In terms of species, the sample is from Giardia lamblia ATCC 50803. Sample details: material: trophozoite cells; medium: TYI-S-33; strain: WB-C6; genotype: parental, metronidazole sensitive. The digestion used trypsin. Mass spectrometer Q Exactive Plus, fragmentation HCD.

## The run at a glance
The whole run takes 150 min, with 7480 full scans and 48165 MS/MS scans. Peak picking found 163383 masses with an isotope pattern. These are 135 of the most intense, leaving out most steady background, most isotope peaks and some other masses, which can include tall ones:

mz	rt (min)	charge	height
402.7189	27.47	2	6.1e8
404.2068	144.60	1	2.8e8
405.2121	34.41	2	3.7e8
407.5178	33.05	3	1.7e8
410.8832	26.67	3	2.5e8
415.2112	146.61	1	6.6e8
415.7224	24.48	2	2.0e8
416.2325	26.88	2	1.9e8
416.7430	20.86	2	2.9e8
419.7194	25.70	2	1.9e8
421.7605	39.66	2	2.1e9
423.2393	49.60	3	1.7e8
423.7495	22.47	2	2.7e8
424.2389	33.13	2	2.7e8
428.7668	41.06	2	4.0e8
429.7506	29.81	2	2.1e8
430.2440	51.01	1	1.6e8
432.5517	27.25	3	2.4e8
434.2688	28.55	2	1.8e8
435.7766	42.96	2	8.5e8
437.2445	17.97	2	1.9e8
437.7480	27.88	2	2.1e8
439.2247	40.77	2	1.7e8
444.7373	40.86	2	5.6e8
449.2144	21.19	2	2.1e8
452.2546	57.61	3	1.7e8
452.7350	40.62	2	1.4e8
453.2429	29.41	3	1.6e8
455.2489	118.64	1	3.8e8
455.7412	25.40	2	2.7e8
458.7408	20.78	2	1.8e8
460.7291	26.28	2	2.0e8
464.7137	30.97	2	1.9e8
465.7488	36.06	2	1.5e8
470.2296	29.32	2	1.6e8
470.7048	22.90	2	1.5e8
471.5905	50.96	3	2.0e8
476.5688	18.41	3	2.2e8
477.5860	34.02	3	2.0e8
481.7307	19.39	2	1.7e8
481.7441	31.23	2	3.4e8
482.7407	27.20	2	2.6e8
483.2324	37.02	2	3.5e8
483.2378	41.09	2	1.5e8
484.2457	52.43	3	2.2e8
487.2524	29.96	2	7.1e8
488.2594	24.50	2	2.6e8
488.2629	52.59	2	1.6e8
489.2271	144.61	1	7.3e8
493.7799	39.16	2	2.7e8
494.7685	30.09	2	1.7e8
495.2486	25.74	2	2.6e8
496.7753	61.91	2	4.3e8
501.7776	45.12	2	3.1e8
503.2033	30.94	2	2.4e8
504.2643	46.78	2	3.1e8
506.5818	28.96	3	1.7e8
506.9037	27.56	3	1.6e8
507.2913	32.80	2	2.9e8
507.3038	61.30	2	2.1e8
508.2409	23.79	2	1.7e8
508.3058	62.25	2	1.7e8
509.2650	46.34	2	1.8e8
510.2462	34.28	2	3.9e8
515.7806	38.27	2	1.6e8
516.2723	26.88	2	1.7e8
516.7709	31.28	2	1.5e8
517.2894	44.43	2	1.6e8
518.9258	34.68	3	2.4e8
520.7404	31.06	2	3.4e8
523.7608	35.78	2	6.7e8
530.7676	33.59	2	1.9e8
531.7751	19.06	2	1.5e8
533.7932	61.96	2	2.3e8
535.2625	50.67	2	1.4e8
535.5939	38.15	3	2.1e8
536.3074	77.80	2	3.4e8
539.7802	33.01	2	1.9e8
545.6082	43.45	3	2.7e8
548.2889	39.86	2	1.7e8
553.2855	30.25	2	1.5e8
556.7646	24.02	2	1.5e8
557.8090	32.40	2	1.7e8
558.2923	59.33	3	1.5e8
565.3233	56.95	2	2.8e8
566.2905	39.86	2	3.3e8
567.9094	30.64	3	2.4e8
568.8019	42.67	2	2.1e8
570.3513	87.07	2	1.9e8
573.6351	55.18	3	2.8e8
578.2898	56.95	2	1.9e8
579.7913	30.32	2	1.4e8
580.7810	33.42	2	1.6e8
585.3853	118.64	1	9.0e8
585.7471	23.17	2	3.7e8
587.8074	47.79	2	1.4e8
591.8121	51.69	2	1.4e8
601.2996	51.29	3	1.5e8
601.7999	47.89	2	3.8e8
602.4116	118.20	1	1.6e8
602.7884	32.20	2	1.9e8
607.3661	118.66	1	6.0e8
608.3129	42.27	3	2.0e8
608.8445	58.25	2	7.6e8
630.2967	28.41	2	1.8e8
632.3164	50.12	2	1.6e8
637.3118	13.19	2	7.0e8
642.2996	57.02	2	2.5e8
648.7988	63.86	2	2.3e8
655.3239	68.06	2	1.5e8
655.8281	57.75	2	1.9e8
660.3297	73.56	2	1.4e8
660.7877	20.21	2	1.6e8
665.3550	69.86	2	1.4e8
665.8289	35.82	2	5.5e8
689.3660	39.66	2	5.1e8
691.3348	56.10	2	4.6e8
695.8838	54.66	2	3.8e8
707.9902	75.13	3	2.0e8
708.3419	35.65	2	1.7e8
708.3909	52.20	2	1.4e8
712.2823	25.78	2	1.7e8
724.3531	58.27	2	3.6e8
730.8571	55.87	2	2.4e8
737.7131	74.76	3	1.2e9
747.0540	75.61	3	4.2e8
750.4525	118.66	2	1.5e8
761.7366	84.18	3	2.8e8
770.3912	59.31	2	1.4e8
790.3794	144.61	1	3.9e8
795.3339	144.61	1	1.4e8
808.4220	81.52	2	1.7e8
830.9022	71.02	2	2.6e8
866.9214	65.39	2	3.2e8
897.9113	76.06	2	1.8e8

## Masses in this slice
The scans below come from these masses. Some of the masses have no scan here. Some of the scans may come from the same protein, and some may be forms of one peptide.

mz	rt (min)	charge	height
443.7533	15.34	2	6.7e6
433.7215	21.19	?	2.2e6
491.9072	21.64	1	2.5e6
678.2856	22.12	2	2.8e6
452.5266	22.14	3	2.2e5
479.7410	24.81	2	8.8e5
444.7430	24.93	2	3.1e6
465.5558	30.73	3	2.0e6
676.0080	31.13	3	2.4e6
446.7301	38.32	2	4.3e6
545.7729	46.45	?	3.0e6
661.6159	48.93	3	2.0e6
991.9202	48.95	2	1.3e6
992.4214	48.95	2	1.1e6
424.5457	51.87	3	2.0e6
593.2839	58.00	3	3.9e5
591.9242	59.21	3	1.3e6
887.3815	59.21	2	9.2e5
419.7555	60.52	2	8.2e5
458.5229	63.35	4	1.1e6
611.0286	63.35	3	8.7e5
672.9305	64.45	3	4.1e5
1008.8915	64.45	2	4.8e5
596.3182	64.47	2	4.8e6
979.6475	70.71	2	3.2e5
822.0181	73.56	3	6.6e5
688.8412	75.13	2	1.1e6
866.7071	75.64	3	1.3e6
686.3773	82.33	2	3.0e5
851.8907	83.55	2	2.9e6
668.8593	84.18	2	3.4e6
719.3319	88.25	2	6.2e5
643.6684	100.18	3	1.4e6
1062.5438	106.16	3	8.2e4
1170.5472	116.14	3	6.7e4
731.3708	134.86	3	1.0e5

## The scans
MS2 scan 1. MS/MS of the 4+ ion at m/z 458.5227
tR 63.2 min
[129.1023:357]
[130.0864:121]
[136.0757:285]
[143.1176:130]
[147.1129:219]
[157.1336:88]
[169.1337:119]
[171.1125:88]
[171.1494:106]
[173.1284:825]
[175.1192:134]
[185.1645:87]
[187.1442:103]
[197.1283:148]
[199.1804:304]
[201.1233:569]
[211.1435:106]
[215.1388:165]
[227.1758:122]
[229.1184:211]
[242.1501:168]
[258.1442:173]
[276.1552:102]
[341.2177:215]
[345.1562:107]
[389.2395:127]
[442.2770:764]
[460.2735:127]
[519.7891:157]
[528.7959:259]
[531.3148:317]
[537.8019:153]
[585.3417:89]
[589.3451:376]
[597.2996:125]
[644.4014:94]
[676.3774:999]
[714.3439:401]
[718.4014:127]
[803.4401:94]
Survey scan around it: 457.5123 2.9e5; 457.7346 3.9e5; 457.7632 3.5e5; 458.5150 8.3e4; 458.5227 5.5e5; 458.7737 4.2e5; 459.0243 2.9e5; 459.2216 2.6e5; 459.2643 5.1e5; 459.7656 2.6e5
Top hit: LPVKPEHATTIIAALEK (0.99)
Source protein: Kinase, NEK (GL50803_00102034, A8BJ55)
Identified fragments: 147.11 (y1) | 276.16 (y2) | 389.24 (y3) | 460.27 (y4) | 531.31 (y5) | 644.40 (y6) | 211.14 (b2) | 537.80 (b10(2+)) | 129.10 (y1-H2O) | 130.09 (y1-NH3) | 258.14 (y2-H2O) | 528.80 (b10-H2O(2+)) | 585.34 (b11-H2O(2+))

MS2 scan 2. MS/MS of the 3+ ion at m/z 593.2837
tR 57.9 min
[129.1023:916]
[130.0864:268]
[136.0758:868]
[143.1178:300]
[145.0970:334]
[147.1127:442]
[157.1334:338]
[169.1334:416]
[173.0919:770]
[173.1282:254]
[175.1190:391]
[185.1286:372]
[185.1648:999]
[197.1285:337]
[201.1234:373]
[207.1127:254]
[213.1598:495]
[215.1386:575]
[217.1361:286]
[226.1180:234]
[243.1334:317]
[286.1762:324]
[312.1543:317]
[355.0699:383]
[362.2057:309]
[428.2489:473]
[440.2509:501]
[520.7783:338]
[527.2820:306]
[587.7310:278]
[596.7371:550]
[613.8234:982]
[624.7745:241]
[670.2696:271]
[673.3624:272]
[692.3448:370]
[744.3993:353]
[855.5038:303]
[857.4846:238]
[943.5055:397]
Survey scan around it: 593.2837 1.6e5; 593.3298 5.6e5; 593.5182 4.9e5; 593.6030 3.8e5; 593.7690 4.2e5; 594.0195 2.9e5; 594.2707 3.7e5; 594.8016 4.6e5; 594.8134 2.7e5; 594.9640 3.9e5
Top hit: TALMLAAEGGHYEC[Carbamidomethyl]VR (0.90)
Source protein: Kinase, NEK (GL50803_00102034, A8BJ55)
Identified fragments: 175.12 (y1) | 624.77 (y11(2+)) | 173.09 (b2) | 286.18 (b3) | 145.10 (a2) | 136.08 (Imm-Y)

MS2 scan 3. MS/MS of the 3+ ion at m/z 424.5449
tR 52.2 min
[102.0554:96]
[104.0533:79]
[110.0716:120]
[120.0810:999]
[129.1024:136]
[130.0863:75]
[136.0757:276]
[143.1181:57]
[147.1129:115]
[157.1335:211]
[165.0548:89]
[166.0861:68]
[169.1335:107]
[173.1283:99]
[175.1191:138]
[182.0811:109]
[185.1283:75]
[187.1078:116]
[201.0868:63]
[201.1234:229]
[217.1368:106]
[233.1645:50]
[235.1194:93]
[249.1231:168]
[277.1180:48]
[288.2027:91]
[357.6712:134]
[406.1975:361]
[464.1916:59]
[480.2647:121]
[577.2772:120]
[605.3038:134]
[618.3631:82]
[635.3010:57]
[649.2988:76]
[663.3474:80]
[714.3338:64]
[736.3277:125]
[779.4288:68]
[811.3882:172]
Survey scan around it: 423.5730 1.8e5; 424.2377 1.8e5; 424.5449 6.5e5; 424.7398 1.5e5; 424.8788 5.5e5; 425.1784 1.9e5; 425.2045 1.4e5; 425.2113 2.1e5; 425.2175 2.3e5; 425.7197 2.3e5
Top hit: FEALPHLC[Carbamidomethyl]ER (0.99)
Source protein: Kinase, NEK (GL50803_00102034, A8BJ55)
Identified fragments: 175.12 (y1) | 464.19 (y3) | 577.28 (y4) | 714.33 (y5) | 357.67 (y5(2+)) | 811.39 (y6) | 406.20 (y6(2+)) | 277.12 (b2) | 249.12 (a2) | 157.13 (int. AL-CO) | 185.13 (int. AL) | 201.09 (int. EA) | 235.12 (int. PH) | 102.06 (Imm-E) | 110.07 (Imm-H) | 120.08 (Imm-F)

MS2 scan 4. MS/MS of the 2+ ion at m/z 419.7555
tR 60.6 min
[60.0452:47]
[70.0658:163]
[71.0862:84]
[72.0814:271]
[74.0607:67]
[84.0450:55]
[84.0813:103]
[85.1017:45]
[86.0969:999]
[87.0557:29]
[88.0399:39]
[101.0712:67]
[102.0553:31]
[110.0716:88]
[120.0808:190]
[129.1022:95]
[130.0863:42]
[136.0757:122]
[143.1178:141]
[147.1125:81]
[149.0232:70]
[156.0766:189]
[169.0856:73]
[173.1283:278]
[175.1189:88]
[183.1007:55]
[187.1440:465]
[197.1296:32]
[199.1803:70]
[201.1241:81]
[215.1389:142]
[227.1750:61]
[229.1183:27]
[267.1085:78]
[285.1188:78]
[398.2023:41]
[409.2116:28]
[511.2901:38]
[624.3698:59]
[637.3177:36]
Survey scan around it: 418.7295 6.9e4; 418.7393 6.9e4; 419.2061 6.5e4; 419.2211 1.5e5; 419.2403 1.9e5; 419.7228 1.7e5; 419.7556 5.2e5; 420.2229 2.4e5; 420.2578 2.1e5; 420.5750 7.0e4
Top hit: TLLLIEH (0.99)
Source protein: Epsin related protein (GL50803_003256, A8BIK9)
Identified fragments: 156.08 (y1) | 285.12 (y2) | 398.20 (y3) | 511.29 (y4) | 624.37 (y5) | 215.14 (b2) | 267.11 (y2-H2O) | 197.13 (b2-H2O) | 74.06 (a1) | 187.14 (a2) | 199.18 (int. LL-CO) | 227.18 (int. LL) | 84.05 (Imm-E-H2O) | 86.10 (Imm-L/I) | 102.06 (Imm-E) | 110.07 (Imm-H)

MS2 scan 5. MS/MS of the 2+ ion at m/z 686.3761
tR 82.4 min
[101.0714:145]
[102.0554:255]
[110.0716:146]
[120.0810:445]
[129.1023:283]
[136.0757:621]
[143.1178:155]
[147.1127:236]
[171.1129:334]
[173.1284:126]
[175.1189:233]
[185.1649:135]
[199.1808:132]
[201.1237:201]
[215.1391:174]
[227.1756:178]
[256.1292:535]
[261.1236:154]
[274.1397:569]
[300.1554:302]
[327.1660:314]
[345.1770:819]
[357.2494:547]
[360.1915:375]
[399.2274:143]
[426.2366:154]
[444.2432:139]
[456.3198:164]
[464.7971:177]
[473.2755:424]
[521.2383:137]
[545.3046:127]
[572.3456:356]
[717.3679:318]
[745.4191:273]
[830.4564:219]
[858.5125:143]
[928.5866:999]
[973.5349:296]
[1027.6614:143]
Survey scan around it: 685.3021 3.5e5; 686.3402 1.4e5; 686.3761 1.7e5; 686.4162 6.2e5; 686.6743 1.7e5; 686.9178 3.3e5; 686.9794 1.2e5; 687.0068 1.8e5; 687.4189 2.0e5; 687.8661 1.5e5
Top hit: LGEVDLSLAGIER (0.99)
Source protein: Uncharacterized protein (GL50803_0016902, A8BHU2)
Identified fragments: 175.12 (y1) | 545.30 (y5) | 745.42 (y7) | 858.51 (y8) | 973.53 (y9) | 171.11 (b2) | 300.16 (b3) | 399.23 (b4) | 143.12 (a2) | 102.06 (Imm-E)

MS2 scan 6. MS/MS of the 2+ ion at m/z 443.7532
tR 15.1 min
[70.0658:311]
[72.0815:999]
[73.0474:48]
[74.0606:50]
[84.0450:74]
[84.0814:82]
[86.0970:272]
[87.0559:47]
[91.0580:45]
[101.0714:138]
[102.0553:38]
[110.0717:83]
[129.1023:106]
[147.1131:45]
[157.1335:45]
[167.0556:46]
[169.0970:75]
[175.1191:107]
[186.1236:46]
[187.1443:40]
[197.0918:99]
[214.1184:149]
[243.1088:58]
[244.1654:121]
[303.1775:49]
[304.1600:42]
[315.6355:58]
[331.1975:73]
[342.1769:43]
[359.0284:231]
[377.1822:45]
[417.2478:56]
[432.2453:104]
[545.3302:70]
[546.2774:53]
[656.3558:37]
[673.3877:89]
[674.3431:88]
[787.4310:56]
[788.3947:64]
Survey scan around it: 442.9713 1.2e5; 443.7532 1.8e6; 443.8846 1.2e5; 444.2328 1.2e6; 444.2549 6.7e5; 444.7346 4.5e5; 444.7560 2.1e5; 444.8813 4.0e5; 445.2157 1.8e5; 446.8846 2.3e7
Top hit: VNQITSPK (0.99)
Source protein: Epsin related protein (GL50803_003256, A8BIK9)
Identified fragments: 147.11 (y1) | 244.17 (y2) | 331.20 (y3) | 432.25 (y4) | 545.33 (y5) | 673.39 (y6) | 787.43 (y7) | 214.12 (b2) | 342.18 (b3) | 129.10 (y1-H2O) | 656.36 (y6-NH3) | 197.09 (b2-NH3) | 186.12 (a2) | 243.11 (int. NQ) | 70.07 (Imm-P) | 72.08 (Imm-V) | 74.06 (Imm-T) | 84.05 (Imm-Q-NH3) | 84.08 (Imm-K-NH3) | 86.10 (Imm-L/I) | 87.06 (Imm-N) | 101.07 (Imm-Q)

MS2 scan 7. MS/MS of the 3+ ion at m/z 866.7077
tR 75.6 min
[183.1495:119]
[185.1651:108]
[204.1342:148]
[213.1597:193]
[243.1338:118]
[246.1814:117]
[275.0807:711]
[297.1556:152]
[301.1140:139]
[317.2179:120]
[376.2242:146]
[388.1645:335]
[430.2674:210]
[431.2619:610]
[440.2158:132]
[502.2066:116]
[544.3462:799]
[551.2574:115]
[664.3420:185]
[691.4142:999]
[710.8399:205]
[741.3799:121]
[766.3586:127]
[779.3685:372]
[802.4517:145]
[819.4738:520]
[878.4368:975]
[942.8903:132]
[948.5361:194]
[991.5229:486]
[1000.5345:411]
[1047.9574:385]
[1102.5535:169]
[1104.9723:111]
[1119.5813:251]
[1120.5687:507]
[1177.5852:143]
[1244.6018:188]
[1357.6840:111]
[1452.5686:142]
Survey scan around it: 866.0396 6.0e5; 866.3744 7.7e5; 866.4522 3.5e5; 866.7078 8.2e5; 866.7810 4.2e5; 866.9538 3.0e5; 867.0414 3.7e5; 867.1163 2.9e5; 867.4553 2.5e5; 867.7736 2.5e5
Top hit: NC[Carbamidomethyl]LNPITTMVEC[Carbamidomethyl]TNHGQC[Carbamidomethyl]FDGK picked at isotope +2 (0.90)
Source protein: Tenascin-like protein (GL50803_0016477, A8B301)
Identified fragments: 204.13 (y2) | 1452.57 (y12) | 942.89 (y16(2+)) | 1047.96 (y18(2+)) | 1104.97 (y19(2+)) | 275.08 (b2) | 388.16 (b3) | 502.21 (b4)

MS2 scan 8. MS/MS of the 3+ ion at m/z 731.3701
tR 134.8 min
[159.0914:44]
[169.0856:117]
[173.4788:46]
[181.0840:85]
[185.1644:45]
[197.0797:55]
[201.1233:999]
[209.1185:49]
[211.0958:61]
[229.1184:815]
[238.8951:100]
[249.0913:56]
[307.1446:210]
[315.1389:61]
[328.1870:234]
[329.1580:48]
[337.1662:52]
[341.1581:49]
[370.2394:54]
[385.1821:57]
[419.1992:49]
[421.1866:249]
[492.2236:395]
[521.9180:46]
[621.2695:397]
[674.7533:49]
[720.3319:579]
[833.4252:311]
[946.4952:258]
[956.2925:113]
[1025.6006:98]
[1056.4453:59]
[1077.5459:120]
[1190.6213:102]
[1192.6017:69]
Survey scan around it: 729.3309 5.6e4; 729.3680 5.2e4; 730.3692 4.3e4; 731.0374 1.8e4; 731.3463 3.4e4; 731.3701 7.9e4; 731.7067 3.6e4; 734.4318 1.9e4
Top hit: DIVADDGTTLLMLLVEANC[Carbamidomethyl]K picked at isotope +1 (0.99)
Source protein: Kinase, NEK (GL50803_00102034, A8BJ55)
Identified fragments: 307.14 (y2) | 421.19 (y3) | 211.10 (y3(2+)) | 492.22 (y4) | 621.27 (y5) | 720.33 (y6) | 833.43 (y7) | 946.50 (y8) | 1077.55 (y9) | 1190.62 (y10) | 229.12 (b2) | 328.19 (b3) | 201.12 (a2)

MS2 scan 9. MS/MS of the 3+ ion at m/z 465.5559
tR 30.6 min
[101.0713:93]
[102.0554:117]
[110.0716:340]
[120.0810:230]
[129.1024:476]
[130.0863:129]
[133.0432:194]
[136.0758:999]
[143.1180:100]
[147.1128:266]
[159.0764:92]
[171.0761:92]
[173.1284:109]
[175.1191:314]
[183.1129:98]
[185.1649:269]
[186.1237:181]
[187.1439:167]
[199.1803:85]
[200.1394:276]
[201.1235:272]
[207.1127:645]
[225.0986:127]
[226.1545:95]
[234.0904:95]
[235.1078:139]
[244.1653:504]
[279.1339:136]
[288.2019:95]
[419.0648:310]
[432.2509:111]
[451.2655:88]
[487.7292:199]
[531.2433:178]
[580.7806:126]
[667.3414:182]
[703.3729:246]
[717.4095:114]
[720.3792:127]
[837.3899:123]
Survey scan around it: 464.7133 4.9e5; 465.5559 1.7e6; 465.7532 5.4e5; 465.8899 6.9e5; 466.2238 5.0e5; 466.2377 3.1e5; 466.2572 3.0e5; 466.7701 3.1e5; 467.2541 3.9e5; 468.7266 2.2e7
Top hit: AYVSHNGYC[Carbamidomethyl]VPK (0.99)
Source protein: Tenascin-like protein (GL50803_0016477, A8B301)
Identified fragments: 147.11 (y1) | 244.17 (y2) | 837.39 (y7) | 487.73 (y8(2+)) | 531.24 (y9(2+)) | 580.78 (y10(2+)) | 235.11 (b2) | 129.10 (y1-H2O) | 130.09 (y1-NH3) | 226.15 (y2-H2O) | 207.11 (a2) | 225.10 (int. SH) | 110.07 (Imm-H) | 133.04 (Imm-C(cam)) | 136.08 (Imm-Y)

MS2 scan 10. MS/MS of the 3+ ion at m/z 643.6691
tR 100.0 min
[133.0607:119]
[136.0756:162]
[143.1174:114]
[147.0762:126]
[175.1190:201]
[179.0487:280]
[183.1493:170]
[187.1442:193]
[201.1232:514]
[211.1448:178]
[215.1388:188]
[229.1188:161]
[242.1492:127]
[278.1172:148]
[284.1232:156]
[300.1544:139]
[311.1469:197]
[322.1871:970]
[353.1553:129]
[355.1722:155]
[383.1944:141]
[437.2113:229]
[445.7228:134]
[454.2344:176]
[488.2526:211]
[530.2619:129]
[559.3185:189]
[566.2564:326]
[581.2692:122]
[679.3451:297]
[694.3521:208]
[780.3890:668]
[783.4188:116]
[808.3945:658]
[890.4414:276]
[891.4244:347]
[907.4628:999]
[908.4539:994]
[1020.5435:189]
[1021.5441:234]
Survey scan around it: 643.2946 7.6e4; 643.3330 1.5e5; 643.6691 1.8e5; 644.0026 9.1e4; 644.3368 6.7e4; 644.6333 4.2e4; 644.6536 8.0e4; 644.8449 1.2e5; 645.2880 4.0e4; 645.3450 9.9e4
Top hit: DIQSHLNVIQTLEDFR picked at isotope +1 (0.99)
Source protein: Epsin related protein (GL50803_003256, A8BIK9)
Identified fragments: 175.12 (y1) | 322.19 (y2) | 437.21 (y3) | 566.26 (y4) | 679.35 (y5) | 780.39 (y6) | 908.45 (y7) | 1021.54 (y8) | 229.12 (b2) | 581.27 (b5) | 694.35 (b6) | 808.39 (b7) | 907.46 (b8) | 454.23 (b8(2+)) | 1020.54 (b9) | 891.42 (y7-NH3) | 890.44 (b8-NH3) | 445.72 (b8-NH3(2+)) | 201.12 (a2) | 187.14 (int. TL-CO) | 215.14 (int. TL) | 242.15 (int. IQ) | 353.16 (int. QSH)

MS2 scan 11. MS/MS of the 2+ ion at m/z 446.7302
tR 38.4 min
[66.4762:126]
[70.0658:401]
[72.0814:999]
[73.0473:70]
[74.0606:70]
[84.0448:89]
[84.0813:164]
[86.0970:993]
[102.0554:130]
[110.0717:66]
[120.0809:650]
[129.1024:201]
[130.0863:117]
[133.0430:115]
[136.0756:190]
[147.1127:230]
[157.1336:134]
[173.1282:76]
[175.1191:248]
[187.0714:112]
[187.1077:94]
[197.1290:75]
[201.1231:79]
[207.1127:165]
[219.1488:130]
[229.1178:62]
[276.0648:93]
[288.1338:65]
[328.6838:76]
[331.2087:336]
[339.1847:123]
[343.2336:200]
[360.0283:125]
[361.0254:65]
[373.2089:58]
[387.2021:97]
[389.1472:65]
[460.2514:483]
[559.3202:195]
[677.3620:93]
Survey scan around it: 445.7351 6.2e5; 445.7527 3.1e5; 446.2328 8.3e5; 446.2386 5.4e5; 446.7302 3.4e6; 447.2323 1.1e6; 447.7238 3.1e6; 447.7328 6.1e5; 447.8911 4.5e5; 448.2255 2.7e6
Top hit: EGFVEGVR (0.99)
Source protein: Kinase, NEK (GL50803_00102034, A8BJ55)
Identified fragments: 175.12 (y1) | 331.21 (y3) | 460.25 (y4) | 559.32 (y5) | 187.07 (b2) | 102.06 (a1) | 201.12 (int. VE-CO) | 229.12 (int. VE) | 72.08 (Imm-V) | 84.04 (Imm-E-H2O) | 120.08 (Imm-F)

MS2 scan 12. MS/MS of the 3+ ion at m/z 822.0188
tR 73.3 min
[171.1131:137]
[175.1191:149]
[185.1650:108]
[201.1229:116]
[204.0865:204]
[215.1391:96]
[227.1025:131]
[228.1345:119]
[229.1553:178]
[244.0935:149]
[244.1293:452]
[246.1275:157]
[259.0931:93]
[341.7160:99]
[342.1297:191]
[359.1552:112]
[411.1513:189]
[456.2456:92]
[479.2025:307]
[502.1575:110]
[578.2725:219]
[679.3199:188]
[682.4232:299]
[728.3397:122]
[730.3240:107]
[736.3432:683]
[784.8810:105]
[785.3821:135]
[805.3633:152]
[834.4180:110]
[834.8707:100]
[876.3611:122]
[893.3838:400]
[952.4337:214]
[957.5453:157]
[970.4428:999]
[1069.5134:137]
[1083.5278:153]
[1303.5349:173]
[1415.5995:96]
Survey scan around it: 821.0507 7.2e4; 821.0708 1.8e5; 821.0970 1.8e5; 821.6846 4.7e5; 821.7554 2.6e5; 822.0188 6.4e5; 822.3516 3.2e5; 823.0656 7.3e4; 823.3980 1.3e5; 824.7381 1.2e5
Top hit: VAVGENC[Carbamidomethyl]YPEDC[Carbamidomethyl]VFSGTVC[Carbamidomethyl]SGR picked at isotope +1 (0.99)
Source protein: Tenascin-like protein (GL50803_0016477, A8B301)
Identified fragments: 175.12 (y1) | 479.20 (y4) | 578.27 (y5) | 679.32 (y6) | 736.34 (y7) | 970.44 (y9) | 1069.51 (y10) | 171.11 (b2) | 456.25 (b5) | 730.32 (b7) | 893.38 (b8) | 805.36 (y8-H2O) | 952.43 (y9-H2O) | 876.36 (b8-NH3) | 201.12 (int. TV) | 227.10 (int. PE) | 228.13 (int. AVG) | 244.09 (int. EN) | 342.13 (int. PED) | 502.16 (int. PEDC[Carbamidomethyl])

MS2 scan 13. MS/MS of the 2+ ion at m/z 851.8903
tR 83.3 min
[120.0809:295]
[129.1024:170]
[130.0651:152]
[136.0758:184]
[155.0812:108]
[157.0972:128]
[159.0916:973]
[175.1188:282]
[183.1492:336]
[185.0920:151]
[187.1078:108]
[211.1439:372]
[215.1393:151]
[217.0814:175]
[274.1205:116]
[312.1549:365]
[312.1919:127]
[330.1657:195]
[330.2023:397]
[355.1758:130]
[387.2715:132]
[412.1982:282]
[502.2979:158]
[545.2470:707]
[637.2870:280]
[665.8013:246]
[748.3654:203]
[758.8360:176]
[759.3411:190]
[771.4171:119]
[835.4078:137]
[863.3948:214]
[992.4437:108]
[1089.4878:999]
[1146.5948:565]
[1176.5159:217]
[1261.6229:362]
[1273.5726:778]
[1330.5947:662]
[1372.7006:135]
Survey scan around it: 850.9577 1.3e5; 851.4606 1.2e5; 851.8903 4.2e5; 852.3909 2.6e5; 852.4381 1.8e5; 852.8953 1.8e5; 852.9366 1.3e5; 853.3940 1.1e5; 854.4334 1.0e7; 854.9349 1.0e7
Top hit: VSWGPSPEDMDDIVR (0.99)
Source protein: Epsin related protein (GL50803_003256, A8BIK9)
Identified fragments: 175.12 (y1) | 387.27 (y3) | 502.30 (y4) | 748.37 (y6) | 863.39 (y7) | 992.44 (y8) | 1089.49 (y9) | 545.25 (y9(2+)) | 1176.52 (y10) | 1273.57 (y11) | 637.29 (y11(2+)) | 1330.59 (y12) | 665.80 (y12(2+)) | 758.84 (y13(2+)) | 187.11 (b2) | 355.18 (b3-H2O) | 412.20 (b4-H2O) | 155.08 (int. GP) | 157.10 (int. PS-CO) | 185.09 (int. PS) | 274.12 (int. SW) | 159.09 (Imm-W) | 759.34 (y13(2+) M+1)

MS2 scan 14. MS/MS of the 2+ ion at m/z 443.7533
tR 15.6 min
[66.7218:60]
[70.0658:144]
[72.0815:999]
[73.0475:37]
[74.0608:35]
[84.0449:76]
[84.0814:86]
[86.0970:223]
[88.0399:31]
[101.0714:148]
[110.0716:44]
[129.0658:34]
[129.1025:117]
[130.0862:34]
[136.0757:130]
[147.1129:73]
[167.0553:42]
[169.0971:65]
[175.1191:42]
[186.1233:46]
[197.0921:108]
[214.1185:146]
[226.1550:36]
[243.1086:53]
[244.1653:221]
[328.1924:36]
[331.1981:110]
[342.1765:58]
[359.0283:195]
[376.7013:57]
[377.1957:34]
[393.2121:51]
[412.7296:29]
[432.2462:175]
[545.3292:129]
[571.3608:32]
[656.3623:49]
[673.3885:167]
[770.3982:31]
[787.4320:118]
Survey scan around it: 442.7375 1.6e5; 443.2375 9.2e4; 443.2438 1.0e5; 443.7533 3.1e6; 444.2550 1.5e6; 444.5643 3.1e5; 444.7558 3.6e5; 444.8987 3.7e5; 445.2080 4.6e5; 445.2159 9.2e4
Same precursor as scan 6. The peaks in common include scan 6's b3, y1, y2, y3, y4, y5, y6 and y7.
Top hit: VNQITSPK (0.99)
Source protein: Epsin related protein (GL50803_003256, A8BIK9)
Identified fragments: 147.11 (y1) | 244.17 (y2) | 331.20 (y3) | 432.25 (y4) | 545.33 (y5) | 673.39 (y6) | 787.43 (y7) | 214.12 (b2) | 342.18 (b3) | 129.10 (y1-H2O) | 130.09 (y1-NH3) | 226.16 (y2-H2O) | 656.36 (y6-NH3) | 328.19 (y6-H2O(2+)) | 770.40 (y7-NH3) | 197.09 (b2-NH3) | 186.12 (a2) | 243.11 (int. NQ) | 70.07 (Imm-P) | 72.08 (Imm-V) | 74.06 (Imm-T) | 84.04 (Imm-Q-NH3) | 84.08 (Imm-K-NH3) | 86.10 (Imm-L/I) | 101.07 (Imm-Q)

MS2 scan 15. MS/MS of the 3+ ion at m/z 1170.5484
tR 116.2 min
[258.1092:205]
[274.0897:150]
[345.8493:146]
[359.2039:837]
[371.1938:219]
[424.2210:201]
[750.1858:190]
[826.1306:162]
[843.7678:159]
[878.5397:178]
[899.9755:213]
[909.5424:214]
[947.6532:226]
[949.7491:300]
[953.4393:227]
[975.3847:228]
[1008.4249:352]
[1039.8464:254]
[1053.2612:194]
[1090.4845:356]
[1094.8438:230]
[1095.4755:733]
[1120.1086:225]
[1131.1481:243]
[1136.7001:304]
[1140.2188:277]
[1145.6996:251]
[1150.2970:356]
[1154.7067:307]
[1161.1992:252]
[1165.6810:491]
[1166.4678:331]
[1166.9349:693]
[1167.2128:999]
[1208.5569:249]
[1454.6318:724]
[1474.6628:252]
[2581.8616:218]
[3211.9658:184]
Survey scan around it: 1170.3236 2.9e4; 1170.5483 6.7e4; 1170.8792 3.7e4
Top hit: EQLAADPEVHLSSYSSQLVDMISSC[Carbamidomethyl]LSSDPSR picked at isotope +1 (0.90)
Source protein: Kinase, NEK (GL50803_00102034, A8BJ55)
Identified fragments: 359.20 (y3) | 1008.42 (y9) | 1095.48 (y10) | 1208.56 (y11) | 1454.63 (y13) | 258.11 (b2) | 371.19 (b3) | 1474.66 (b27(2+)) | 424.22 (b4-H2O)

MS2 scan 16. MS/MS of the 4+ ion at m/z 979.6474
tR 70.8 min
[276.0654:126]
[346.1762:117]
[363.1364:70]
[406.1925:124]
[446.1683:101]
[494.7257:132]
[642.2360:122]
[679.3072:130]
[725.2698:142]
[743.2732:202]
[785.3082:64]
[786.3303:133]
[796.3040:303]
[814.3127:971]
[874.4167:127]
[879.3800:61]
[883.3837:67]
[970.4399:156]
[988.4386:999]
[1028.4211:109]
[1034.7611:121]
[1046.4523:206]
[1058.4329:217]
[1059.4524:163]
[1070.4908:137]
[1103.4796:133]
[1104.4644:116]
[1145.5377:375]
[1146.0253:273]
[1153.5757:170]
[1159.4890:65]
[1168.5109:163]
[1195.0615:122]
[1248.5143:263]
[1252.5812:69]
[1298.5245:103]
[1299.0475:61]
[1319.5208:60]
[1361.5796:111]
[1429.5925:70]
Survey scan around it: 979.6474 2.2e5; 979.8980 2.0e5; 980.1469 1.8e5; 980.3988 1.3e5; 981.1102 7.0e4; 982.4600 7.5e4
Top hit: HGEC[Carbamidomethyl]SATAPFTC[Carbamidomethyl]TC[Carbamidomethyl]EDGYIAMGHNC[Carbamidomethyl]VPPDC[Carbamidomethyl]ISDGK picked at isotope +1 (0.90)
Source protein: Tenascin-like protein (GL50803_0016477, A8B301)
Identified fragments: 406.19 (y4) | 679.31 (y6) | 988.44 (y9) | 494.73 (y9(2+)) | 1361.58 (y12) | 879.38 (y16(2+)) | 1103.48 (y20(2+)) | 1298.52 (y23(2+)) | 642.24 (b6) | 743.27 (b7) | 814.31 (b8) | 1058.43 (b10) | 1159.49 (b11) | 1319.52 (b12) | 970.44 (y9-H2O) | 1070.49 (y10-NH3) | 725.27 (b7-H2O) | 363.14 (b7-H2O(2+)) | 796.30 (b8-H2O) | 276.07 (int. DC[Carbamidomethyl]) | 346.18 (int. PFT)

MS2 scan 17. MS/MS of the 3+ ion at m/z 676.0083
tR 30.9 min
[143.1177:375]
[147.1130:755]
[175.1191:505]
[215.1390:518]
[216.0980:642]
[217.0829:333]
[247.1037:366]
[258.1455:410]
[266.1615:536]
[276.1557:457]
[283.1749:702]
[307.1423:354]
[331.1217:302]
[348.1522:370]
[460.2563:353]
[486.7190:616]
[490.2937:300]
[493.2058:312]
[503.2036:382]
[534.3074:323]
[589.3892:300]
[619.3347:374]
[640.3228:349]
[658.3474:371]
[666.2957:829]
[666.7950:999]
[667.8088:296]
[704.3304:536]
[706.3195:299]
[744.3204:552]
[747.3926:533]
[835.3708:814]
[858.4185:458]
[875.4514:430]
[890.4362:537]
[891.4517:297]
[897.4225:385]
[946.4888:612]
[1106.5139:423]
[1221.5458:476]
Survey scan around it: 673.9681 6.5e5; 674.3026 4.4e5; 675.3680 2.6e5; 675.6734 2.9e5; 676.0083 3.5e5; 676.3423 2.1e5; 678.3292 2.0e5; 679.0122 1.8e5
Top hit: HKPILSQDC[Carbamidomethyl]AQQETIEK picked at isotope +1 (0.99)
Source protein: Kinase, NEK (GL50803_00102034, A8BJ55)
Identified fragments: 147.11 (y1) | 276.16 (y2) | 490.29 (y4) | 619.33 (y5) | 747.39 (y6) | 875.45 (y7) | 946.49 (y8) | 1106.51 (y9) | 1221.55 (y10) | 266.16 (b2) | 589.39 (b5) | 460.26 (b8(2+)) | 258.15 (y2-H2O) | 858.42 (y7-NH3) | 666.30 (y11-H2O(2+)) | 666.80 (y11-NH3(2+)) | 215.14 (int. TI) | 216.10 (int. SQ)

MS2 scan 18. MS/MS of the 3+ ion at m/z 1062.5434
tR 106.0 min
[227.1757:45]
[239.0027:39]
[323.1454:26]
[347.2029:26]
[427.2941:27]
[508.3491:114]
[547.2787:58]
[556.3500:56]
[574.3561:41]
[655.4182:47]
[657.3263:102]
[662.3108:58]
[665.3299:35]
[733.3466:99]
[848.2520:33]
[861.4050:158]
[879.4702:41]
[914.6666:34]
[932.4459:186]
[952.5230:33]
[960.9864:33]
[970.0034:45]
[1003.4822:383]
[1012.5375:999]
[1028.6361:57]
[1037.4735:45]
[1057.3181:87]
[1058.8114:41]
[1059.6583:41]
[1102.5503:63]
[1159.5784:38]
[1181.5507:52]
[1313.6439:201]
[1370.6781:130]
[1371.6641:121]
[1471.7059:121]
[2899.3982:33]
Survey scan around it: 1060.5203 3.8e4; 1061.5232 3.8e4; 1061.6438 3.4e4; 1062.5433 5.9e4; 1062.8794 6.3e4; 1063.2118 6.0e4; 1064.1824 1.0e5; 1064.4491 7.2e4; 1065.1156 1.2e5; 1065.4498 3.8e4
Top hit: LLVTVFPDLIGGDTNSATGPGGVAAQADAETAR picked at isotope +1 (0.90)
Source protein: Uncharacterized protein (GL50803_0016902, A8BHU2)
Identified fragments: 347.20 (y3) | 547.28 (y5) | 662.31 (y6) | 733.35 (y7) | 861.41 (y8) | 932.45 (y9) | 1003.48 (y10) | 1102.55 (y11) | 1159.58 (y12) | 1313.64 (y14) | 657.33 (y14(2+)) | 1370.68 (y15) | 1471.71 (y16) | 1037.47 (y23(2+)) | 227.18 (b2) | 427.29 (b4) | 323.15 (y6-NH3(2+)) | 508.35 (b5-H2O) | 655.42 (b6-H2O)

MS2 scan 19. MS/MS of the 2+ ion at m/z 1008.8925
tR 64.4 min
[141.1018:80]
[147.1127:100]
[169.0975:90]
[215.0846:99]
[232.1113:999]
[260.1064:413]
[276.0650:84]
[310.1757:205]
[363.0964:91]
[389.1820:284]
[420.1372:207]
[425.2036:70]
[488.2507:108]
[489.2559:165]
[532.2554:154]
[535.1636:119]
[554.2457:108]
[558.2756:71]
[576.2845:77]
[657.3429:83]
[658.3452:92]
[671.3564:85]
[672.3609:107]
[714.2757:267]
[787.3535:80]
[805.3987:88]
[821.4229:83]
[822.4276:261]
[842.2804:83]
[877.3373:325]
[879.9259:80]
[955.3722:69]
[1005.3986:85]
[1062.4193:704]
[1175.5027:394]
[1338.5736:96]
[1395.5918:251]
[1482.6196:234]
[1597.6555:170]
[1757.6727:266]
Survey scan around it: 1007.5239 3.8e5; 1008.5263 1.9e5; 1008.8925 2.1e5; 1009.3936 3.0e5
Top hit: C[Carbamidomethyl]VC[Carbamidomethyl]DSGYLGQYC[Carbamidomethyl]EDYK (0.99)
Source protein: Tenascin-like protein (GL50803_0016477, A8B301)
Identified fragments: 147.11 (y1) | 310.18 (y2) | 425.20 (y3) | 554.25 (y4) | 714.28 (y5) | 877.34 (y6) | 1005.40 (y7) | 1062.42 (y8) | 1175.50 (y9) | 1338.57 (y10) | 1395.59 (y11) | 1482.62 (y12) | 1597.66 (y13) | 1757.67 (y14) | 260.11 (b2) | 420.14 (b3) | 535.16 (b4) | 842.28 (b7) | 955.37 (b8) | 232.11 (a2) | 276.07 (int. C[Carbamidomethyl]D) | 363.10 (int. C[Carbamidomethyl]DS)

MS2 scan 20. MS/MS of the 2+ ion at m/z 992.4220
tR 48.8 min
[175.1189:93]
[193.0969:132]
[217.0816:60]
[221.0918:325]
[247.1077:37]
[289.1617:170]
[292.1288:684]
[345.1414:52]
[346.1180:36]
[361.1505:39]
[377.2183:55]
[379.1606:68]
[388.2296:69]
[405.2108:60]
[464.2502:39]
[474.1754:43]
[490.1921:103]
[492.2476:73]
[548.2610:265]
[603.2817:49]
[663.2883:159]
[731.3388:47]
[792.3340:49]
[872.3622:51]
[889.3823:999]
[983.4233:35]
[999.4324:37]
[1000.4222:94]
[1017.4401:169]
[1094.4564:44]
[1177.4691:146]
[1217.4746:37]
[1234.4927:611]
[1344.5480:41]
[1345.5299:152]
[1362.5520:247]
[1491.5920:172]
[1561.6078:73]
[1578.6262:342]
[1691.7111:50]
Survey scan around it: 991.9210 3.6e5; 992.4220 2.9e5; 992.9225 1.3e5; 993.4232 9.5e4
Top hit: GYALSEQGC[Carbamidomethyl]QPEDC[Carbamidomethyl]VNR picked at isotope +1 (0.99)
Source protein: Tenascin-like protein (GL50803_0016477, A8B301)
Identified fragments: 175.12 (y1) | 289.16 (y2) | 388.23 (y3) | 548.26 (y4) | 663.29 (y5) | 792.33 (y6) | 889.38 (y7) | 1017.44 (y8) | 1177.47 (y9) | 1234.49 (y10) | 1362.55 (y11) | 1491.59 (y12) | 1578.63 (y13) | 1691.71 (y14) | 221.09 (b2) | 292.13 (b3) | 405.21 (b4) | 492.25 (b5) | 1094.46 (b10) | 872.36 (y7-NH3) | 999.43 (y8-H2O) | 1000.42 (y8-NH3) | 1217.47 (y10-NH3) | 1344.55 (y11-H2O) | 1345.53 (y11-NH3) | 1561.61 (y13-NH3) | 603.28 (b6-H2O) | 731.34 (b7-H2O) | 193.10 (a2) | 377.22 (a4) | 464.25 (a5) | 217.08 (int. SE) | 345.14 (int. SEQ) | 346.12 (int. QGC[Carbamidomethyl]) | 474.18 (int. QGC[Carbamidomethyl]Q)

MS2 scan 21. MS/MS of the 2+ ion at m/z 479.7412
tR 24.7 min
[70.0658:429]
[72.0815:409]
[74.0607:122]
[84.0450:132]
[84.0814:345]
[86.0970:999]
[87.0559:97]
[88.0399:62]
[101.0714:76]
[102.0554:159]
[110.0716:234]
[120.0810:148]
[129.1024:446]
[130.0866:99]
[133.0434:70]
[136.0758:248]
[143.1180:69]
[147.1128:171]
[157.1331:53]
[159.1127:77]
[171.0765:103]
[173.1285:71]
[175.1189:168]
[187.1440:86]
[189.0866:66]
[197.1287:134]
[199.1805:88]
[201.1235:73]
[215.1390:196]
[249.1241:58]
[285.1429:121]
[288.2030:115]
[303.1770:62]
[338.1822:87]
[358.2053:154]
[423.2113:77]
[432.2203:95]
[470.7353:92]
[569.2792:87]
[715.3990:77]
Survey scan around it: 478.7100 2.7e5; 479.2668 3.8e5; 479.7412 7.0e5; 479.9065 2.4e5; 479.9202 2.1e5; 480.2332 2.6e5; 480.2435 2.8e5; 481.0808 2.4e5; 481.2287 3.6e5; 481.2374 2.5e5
Top hit: EFLHEAGR (0.99)
Source protein: Kinase, NEK (GL50803_00102034, A8BJ55)
Identified fragments: 175.12 (y1) | 303.18 (y3) | 432.22 (y4) | 569.28 (y5) | 285.14 (y5(2+)) | 102.06 (a1) | 249.12 (a2) | 470.74 (precursor-H2O(2+)) | 84.05 (Imm-E-H2O) | 86.10 (Imm-L/I) | 110.07 (Imm-H) | 120.08 (Imm-F)

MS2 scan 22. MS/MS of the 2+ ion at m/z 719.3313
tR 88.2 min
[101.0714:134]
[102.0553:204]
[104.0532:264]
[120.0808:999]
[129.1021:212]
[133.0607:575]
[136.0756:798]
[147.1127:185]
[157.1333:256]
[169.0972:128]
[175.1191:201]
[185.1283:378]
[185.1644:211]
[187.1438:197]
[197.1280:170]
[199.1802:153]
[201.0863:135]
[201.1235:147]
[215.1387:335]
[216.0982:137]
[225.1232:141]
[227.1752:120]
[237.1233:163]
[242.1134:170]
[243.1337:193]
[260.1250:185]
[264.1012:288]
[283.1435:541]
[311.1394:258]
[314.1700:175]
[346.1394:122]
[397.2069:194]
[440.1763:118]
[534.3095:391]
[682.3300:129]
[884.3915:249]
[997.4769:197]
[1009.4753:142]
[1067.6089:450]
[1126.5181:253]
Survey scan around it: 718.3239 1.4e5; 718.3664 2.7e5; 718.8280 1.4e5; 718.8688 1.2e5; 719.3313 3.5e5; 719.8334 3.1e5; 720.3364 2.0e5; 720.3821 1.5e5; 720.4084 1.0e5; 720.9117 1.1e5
Top hit: YFELSDLC[Carbamidomethyl]AYR picked at isotope +1 (0.99)
Source protein: Uncharacterized protein (GL50803_0016902, A8BHU2)
Identified fragments: 175.12 (y1) | 682.33 (y5) | 884.39 (y7) | 997.48 (y8) | 1126.52 (y9) | 311.14 (b2) | 440.18 (b3) | 283.14 (a2) | 102.06 (Imm-E) | 120.08 (Imm-F) | 136.08 (Imm-Y)

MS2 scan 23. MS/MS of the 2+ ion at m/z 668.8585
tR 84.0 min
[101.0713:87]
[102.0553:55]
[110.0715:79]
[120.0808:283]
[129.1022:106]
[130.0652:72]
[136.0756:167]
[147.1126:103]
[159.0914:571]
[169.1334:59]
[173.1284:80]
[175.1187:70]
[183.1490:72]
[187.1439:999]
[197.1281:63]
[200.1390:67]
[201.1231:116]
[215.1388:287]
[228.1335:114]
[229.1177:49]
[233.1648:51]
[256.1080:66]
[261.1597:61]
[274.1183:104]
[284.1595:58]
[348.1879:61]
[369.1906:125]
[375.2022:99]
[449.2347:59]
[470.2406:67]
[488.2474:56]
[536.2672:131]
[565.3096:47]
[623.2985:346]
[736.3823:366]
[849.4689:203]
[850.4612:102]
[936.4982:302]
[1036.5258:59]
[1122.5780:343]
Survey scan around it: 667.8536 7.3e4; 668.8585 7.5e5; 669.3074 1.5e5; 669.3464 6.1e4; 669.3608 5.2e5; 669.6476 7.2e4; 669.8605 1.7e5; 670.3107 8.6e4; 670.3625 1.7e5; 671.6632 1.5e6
Top hit: TIWSLLSSTNSK (0.99)
Source protein: Epsin related protein (GL50803_003256, A8BIK9)
Identified fragments: 147.11 (y1) | 348.19 (y3) | 449.23 (y4) | 536.27 (y5) | 623.30 (y6) | 736.38 (y7) | 849.47 (y8) | 936.50 (y9) | 1122.58 (y10) | 215.14 (b2) | 488.25 (b4) | 129.10 (y1-H2O) | 197.13 (b2-H2O) | 470.24 (b4-H2O) | 187.14 (a2) | 173.13 (int. SL-CO) | 201.12 (int. SL) | 256.11 (int. WS-H2O) | 274.12 (int. WS) | 159.09 (Imm-W)

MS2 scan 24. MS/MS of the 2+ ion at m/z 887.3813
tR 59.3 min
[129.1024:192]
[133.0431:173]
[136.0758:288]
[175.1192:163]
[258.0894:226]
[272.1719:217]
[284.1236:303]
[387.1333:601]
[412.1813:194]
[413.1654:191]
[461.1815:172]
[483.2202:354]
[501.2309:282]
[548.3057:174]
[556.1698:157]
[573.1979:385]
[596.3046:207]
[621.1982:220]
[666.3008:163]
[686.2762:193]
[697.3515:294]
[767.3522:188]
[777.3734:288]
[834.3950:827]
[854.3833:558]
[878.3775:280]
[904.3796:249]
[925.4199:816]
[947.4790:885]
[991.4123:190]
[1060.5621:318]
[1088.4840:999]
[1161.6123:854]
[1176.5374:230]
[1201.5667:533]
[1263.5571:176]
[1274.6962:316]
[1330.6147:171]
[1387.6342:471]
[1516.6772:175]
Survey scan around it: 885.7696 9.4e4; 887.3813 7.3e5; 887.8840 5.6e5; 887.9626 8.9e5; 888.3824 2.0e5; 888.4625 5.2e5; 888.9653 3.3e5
Top hit: C[Carbamidomethyl]PEGELYASTAC[Carbamidomethyl]YPR (0.99)
Source protein: Tenascin-like protein (GL50803_0016477, A8B301)
Identified fragments: 175.12 (y1) | 272.17 (y2) | 666.30 (y5) | 767.35 (y6) | 854.38 (y7) | 925.42 (y8) | 1088.48 (y9) | 1201.57 (y10) | 1330.61 (y11) | 1387.63 (y12) | 1516.68 (y13) | 258.09 (b2) | 387.13 (b3) | 573.20 (b5) | 686.28 (b6) | 133.04 (a1) | 878.38 (precursor-H2O(2+)) | 284.12 (int. PEG) | 413.17 (int. PEGE) | 136.08 (Imm-Y)
Likely interfering peptide: ATEAGAITIIGGGDSATAAK (2+), giving 501.23 (b6) | 548.31 (y6) | 777.37 (y9) | 834.40 (y10) | 947.48 (y11) | 1060.56 (y12) | 1161.61 (y13) | 1274.70 (y14)

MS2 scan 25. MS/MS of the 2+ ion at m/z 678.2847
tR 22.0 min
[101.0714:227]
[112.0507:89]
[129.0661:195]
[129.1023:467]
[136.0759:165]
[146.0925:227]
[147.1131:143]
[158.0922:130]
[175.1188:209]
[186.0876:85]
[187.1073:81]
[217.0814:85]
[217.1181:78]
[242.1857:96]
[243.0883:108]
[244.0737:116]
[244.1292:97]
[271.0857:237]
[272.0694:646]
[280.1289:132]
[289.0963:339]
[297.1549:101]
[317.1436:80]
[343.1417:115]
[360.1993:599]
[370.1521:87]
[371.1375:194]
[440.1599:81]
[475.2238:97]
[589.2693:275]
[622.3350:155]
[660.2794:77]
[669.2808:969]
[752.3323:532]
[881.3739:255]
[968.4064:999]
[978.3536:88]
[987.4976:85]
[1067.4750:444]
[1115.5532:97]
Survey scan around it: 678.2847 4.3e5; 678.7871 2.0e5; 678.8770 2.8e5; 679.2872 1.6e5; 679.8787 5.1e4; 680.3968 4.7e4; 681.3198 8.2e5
Top hit: QC[Carbamidomethyl]VSEYNDGQR (0.99)
Source protein: Tenascin-like protein (GL50803_0016477, A8B301)
Identified fragments: 175.12 (y1) | 360.20 (y3) | 475.22 (y4) | 589.27 (y5) | 752.33 (y6) | 881.37 (y7) | 968.41 (y8) | 1067.48 (y9) | 289.10 (b2) | 158.09 (y1-NH3) | 271.09 (b2-H2O) | 272.07 (b2-NH3) | 370.15 (b3-H2O) | 371.14 (b3-NH3) | 978.35 (b8-H2O) | 101.07 (a1) | 669.28 (precursor-H2O(2+)) | 186.09 (int. GQ) | 187.11 (int. VS) | 217.08 (int. SE) | 136.08 (Imm-Y)

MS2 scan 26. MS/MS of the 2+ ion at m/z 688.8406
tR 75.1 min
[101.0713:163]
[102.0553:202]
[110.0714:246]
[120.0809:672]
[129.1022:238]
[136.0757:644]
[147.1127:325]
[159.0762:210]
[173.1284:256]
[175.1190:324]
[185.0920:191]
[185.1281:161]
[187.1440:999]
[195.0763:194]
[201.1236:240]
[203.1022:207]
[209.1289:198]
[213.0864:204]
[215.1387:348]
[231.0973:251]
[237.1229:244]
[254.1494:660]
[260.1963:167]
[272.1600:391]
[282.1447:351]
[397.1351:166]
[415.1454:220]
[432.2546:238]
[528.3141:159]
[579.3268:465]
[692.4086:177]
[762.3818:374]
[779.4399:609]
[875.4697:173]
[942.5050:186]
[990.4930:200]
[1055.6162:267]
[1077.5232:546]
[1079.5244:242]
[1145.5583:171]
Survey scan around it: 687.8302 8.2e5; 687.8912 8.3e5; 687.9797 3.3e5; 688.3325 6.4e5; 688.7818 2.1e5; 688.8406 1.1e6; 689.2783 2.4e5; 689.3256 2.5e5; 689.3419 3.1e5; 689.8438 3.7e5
Top hit: ETDSYSIFSAVR picked at isotope +2 (0.90)
Source protein: Kinase, NEK (GL50803_00102034, A8BJ55)
Identified fragments: 175.12 (y1) | 432.25 (y4) | 579.33 (y5) | 692.41 (y6) | 779.44 (y7) | 942.51 (y8) | 231.10 (b2) | 213.09 (b2-H2O) | 415.15 (b4-H2O) | 102.06 (a1) | 203.10 (a2) | 120.08 (Imm-F) | 136.08 (Imm-Y)

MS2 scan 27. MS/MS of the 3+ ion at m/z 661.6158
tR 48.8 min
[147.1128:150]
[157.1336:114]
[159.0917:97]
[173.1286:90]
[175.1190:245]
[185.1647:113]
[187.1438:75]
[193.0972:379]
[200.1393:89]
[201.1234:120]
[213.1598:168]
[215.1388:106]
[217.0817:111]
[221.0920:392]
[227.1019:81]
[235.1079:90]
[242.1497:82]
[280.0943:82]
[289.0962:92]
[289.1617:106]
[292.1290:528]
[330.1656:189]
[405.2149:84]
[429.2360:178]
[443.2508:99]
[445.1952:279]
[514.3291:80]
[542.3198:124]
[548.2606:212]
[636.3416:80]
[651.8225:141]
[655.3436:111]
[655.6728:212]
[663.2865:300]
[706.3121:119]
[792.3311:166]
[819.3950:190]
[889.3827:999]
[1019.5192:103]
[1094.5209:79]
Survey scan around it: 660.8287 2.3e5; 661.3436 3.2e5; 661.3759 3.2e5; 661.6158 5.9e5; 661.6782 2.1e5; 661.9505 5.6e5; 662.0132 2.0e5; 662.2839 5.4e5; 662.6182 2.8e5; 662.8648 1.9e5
Top hit: GYALSEQGC[Carbamidomethyl]QPEDC[Carbamidomethyl]VNR (0.99)
Source protein: Tenascin-like protein (GL50803_0016477, A8B301)
Identified fragments: 175.12 (y1) | 289.16 (y2) | 548.26 (y4) | 663.29 (y5) | 792.33 (y6) | 889.38 (y7) | 445.20 (y7(2+)) | 221.09 (b2) | 292.13 (b3) | 405.21 (b4) | 193.10 (a2) | 173.13 (int. LS-CO) | 201.12 (int. LS) | 217.08 (int. SE) | 227.10 (int. PE) | 235.11 (int. YA) | 289.10 (int. C[Carbamidomethyl]Q) | 330.17 (int. LSE)

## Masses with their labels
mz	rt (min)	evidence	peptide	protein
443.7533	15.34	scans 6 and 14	VNQITSPK	Epsin related protein (A8BIK9)
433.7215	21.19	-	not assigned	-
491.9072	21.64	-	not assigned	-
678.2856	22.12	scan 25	QC[Carbamidomethyl]VSEYNDGQR	Tenascin-like protein (A8B301)
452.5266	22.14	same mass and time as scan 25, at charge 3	QC[Carbamidomethyl]VSEYNDGQR	Tenascin-like protein (A8B301)
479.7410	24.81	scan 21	EFLHEAGR	Kinase, NEK (A8BJ55)
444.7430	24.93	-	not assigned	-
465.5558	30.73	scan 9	AYVSHNGYC[Carbamidomethyl]VPK	Tenascin-like protein (A8B301)
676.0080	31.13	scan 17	HKPILSQDC[Carbamidomethyl]AQQETIEK picked at isotope +1	Kinase, NEK (A8BJ55)
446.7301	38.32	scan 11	EGFVEGVR	Kinase, NEK (A8BJ55)
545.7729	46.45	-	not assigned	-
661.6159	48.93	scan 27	GYALSEQGC[Carbamidomethyl]QPEDC[Carbamidomethyl]VNR	Tenascin-like protein (A8B301)
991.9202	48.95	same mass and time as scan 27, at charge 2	GYALSEQGC[Carbamidomethyl]QPEDC[Carbamidomethyl]VNR	Tenascin-like protein (A8B301)
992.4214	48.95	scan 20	GYALSEQGC[Carbamidomethyl]QPEDC[Carbamidomethyl]VNR picked at isotope +1	Tenascin-like protein (A8B301)
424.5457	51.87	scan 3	FEALPHLC[Carbamidomethyl]ER	Kinase, NEK (A8BJ55)
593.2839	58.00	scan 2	TALMLAAEGGHYEC[Carbamidomethyl]VR	Kinase, NEK (A8BJ55)
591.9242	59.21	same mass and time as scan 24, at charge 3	C[Carbamidomethyl]PEGELYASTAC[Carbamidomethyl]YPR	Tenascin-like protein (A8B301)
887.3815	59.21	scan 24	C[Carbamidomethyl]PEGELYASTAC[Carbamidomethyl]YPR	Tenascin-like protein (A8B301)
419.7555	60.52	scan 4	TLLLIEH	Epsin related protein (A8BIK9)
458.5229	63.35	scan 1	LPVKPEHATTIIAALEK	Kinase, NEK (A8BJ55)
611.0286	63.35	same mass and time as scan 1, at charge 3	LPVKPEHATTIIAALEK	Kinase, NEK (A8BJ55)
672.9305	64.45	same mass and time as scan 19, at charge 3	C[Carbamidomethyl]VC[Carbamidomethyl]DSGYLGQYC[Carbamidomethyl]EDYK	Tenascin-like protein (A8B301)
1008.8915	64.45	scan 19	C[Carbamidomethyl]VC[Carbamidomethyl]DSGYLGQYC[Carbamidomethyl]EDYK	Tenascin-like protein (A8B301)
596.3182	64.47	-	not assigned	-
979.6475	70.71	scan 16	HGEC[Carbamidomethyl]SATAPFTC[Carbamidomethyl]TC[Carbamidomethyl]EDGYIAMGHNC[Carbamidomethyl]VPPDC[Carbamidomethyl]ISDGK picked at isotope +1	Tenascin-like protein (A8B301)
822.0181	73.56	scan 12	VAVGENC[Carbamidomethyl]YPEDC[Carbamidomethyl]VFSGTVC[Carbamidomethyl]SGR picked at isotope +1	Tenascin-like protein (A8B301)
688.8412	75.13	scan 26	ETDSYSIFSAVR picked at isotope +2	Kinase, NEK (A8BJ55)
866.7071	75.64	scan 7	NC[Carbamidomethyl]LNPITTMVEC[Carbamidomethyl]TNHGQC[Carbamidomethyl]FDGK picked at isotope +2	Tenascin-like protein (A8B301)
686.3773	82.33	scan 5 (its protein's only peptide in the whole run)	LGEVDLSLAGIER	Uncharacterized protein (A8BHU2) (rests on one peptide)
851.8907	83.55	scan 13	VSWGPSPEDMDDIVR	Epsin related protein (A8BIK9)
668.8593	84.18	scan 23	TIWSLLSSTNSK	Epsin related protein (A8BIK9)
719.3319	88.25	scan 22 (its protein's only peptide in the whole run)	YFELSDLC[Carbamidomethyl]AYR picked at isotope +1	Uncharacterized protein (A8BHU2) (rests on one peptide)
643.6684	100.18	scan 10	DIQSHLNVIQTLEDFR picked at isotope +1	Epsin related protein (A8BIK9)
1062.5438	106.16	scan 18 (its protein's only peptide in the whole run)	LLVTVFPDLIGGDTNSATGPGGVAAQADAETAR picked at isotope +1	Uncharacterized protein (A8BHU2) (rests on one peptide)
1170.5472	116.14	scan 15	EQLAADPEVHLSSYSSQLVDMISSC[Carbamidomethyl]LSSDPSR picked at isotope +1	Kinase, NEK (A8BJ55)
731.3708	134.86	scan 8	DIVADDGTTLLMLLVEANC[Carbamidomethyl]K picked at isotope +1	Kinase, NEK (A8BJ55)

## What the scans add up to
- Scans 1, 2, 3, 8, 11, 15, 17, 21 and 26: 9 peptides of Kinase, NEK (GL50803_00102034, A8BJ55). These scans cover residues 17-28, 40-56, 218-249, 304-320, 405-412, 419-434, 531-550, 608-615 and 740-749 of its 978 residues.
- Scans 4, 6, 10, 13, 14 and 23: 5 peptides of Epsin related protein (GL50803_003256, A8BIK9). These scans cover residues 28-50, 64-75, 83-89 and 101-116 of its 405 residues.
- Scans 5, 18 and 22: 3 peptides of Uncharacterized protein (GL50803_0016902, A8BHU2). These scans cover residues 516-526, 623-655 and 751-763 of its 994 residues.
- Scans 7, 9, 12, 16, 19, 20, 24, 25 and 27: 8 peptides of Tenascin-like protein (GL50803_0016477, A8B301). These scans cover residues 20-41, 54-70, 79-113, 327-338 and 447-510 of its 582 residues.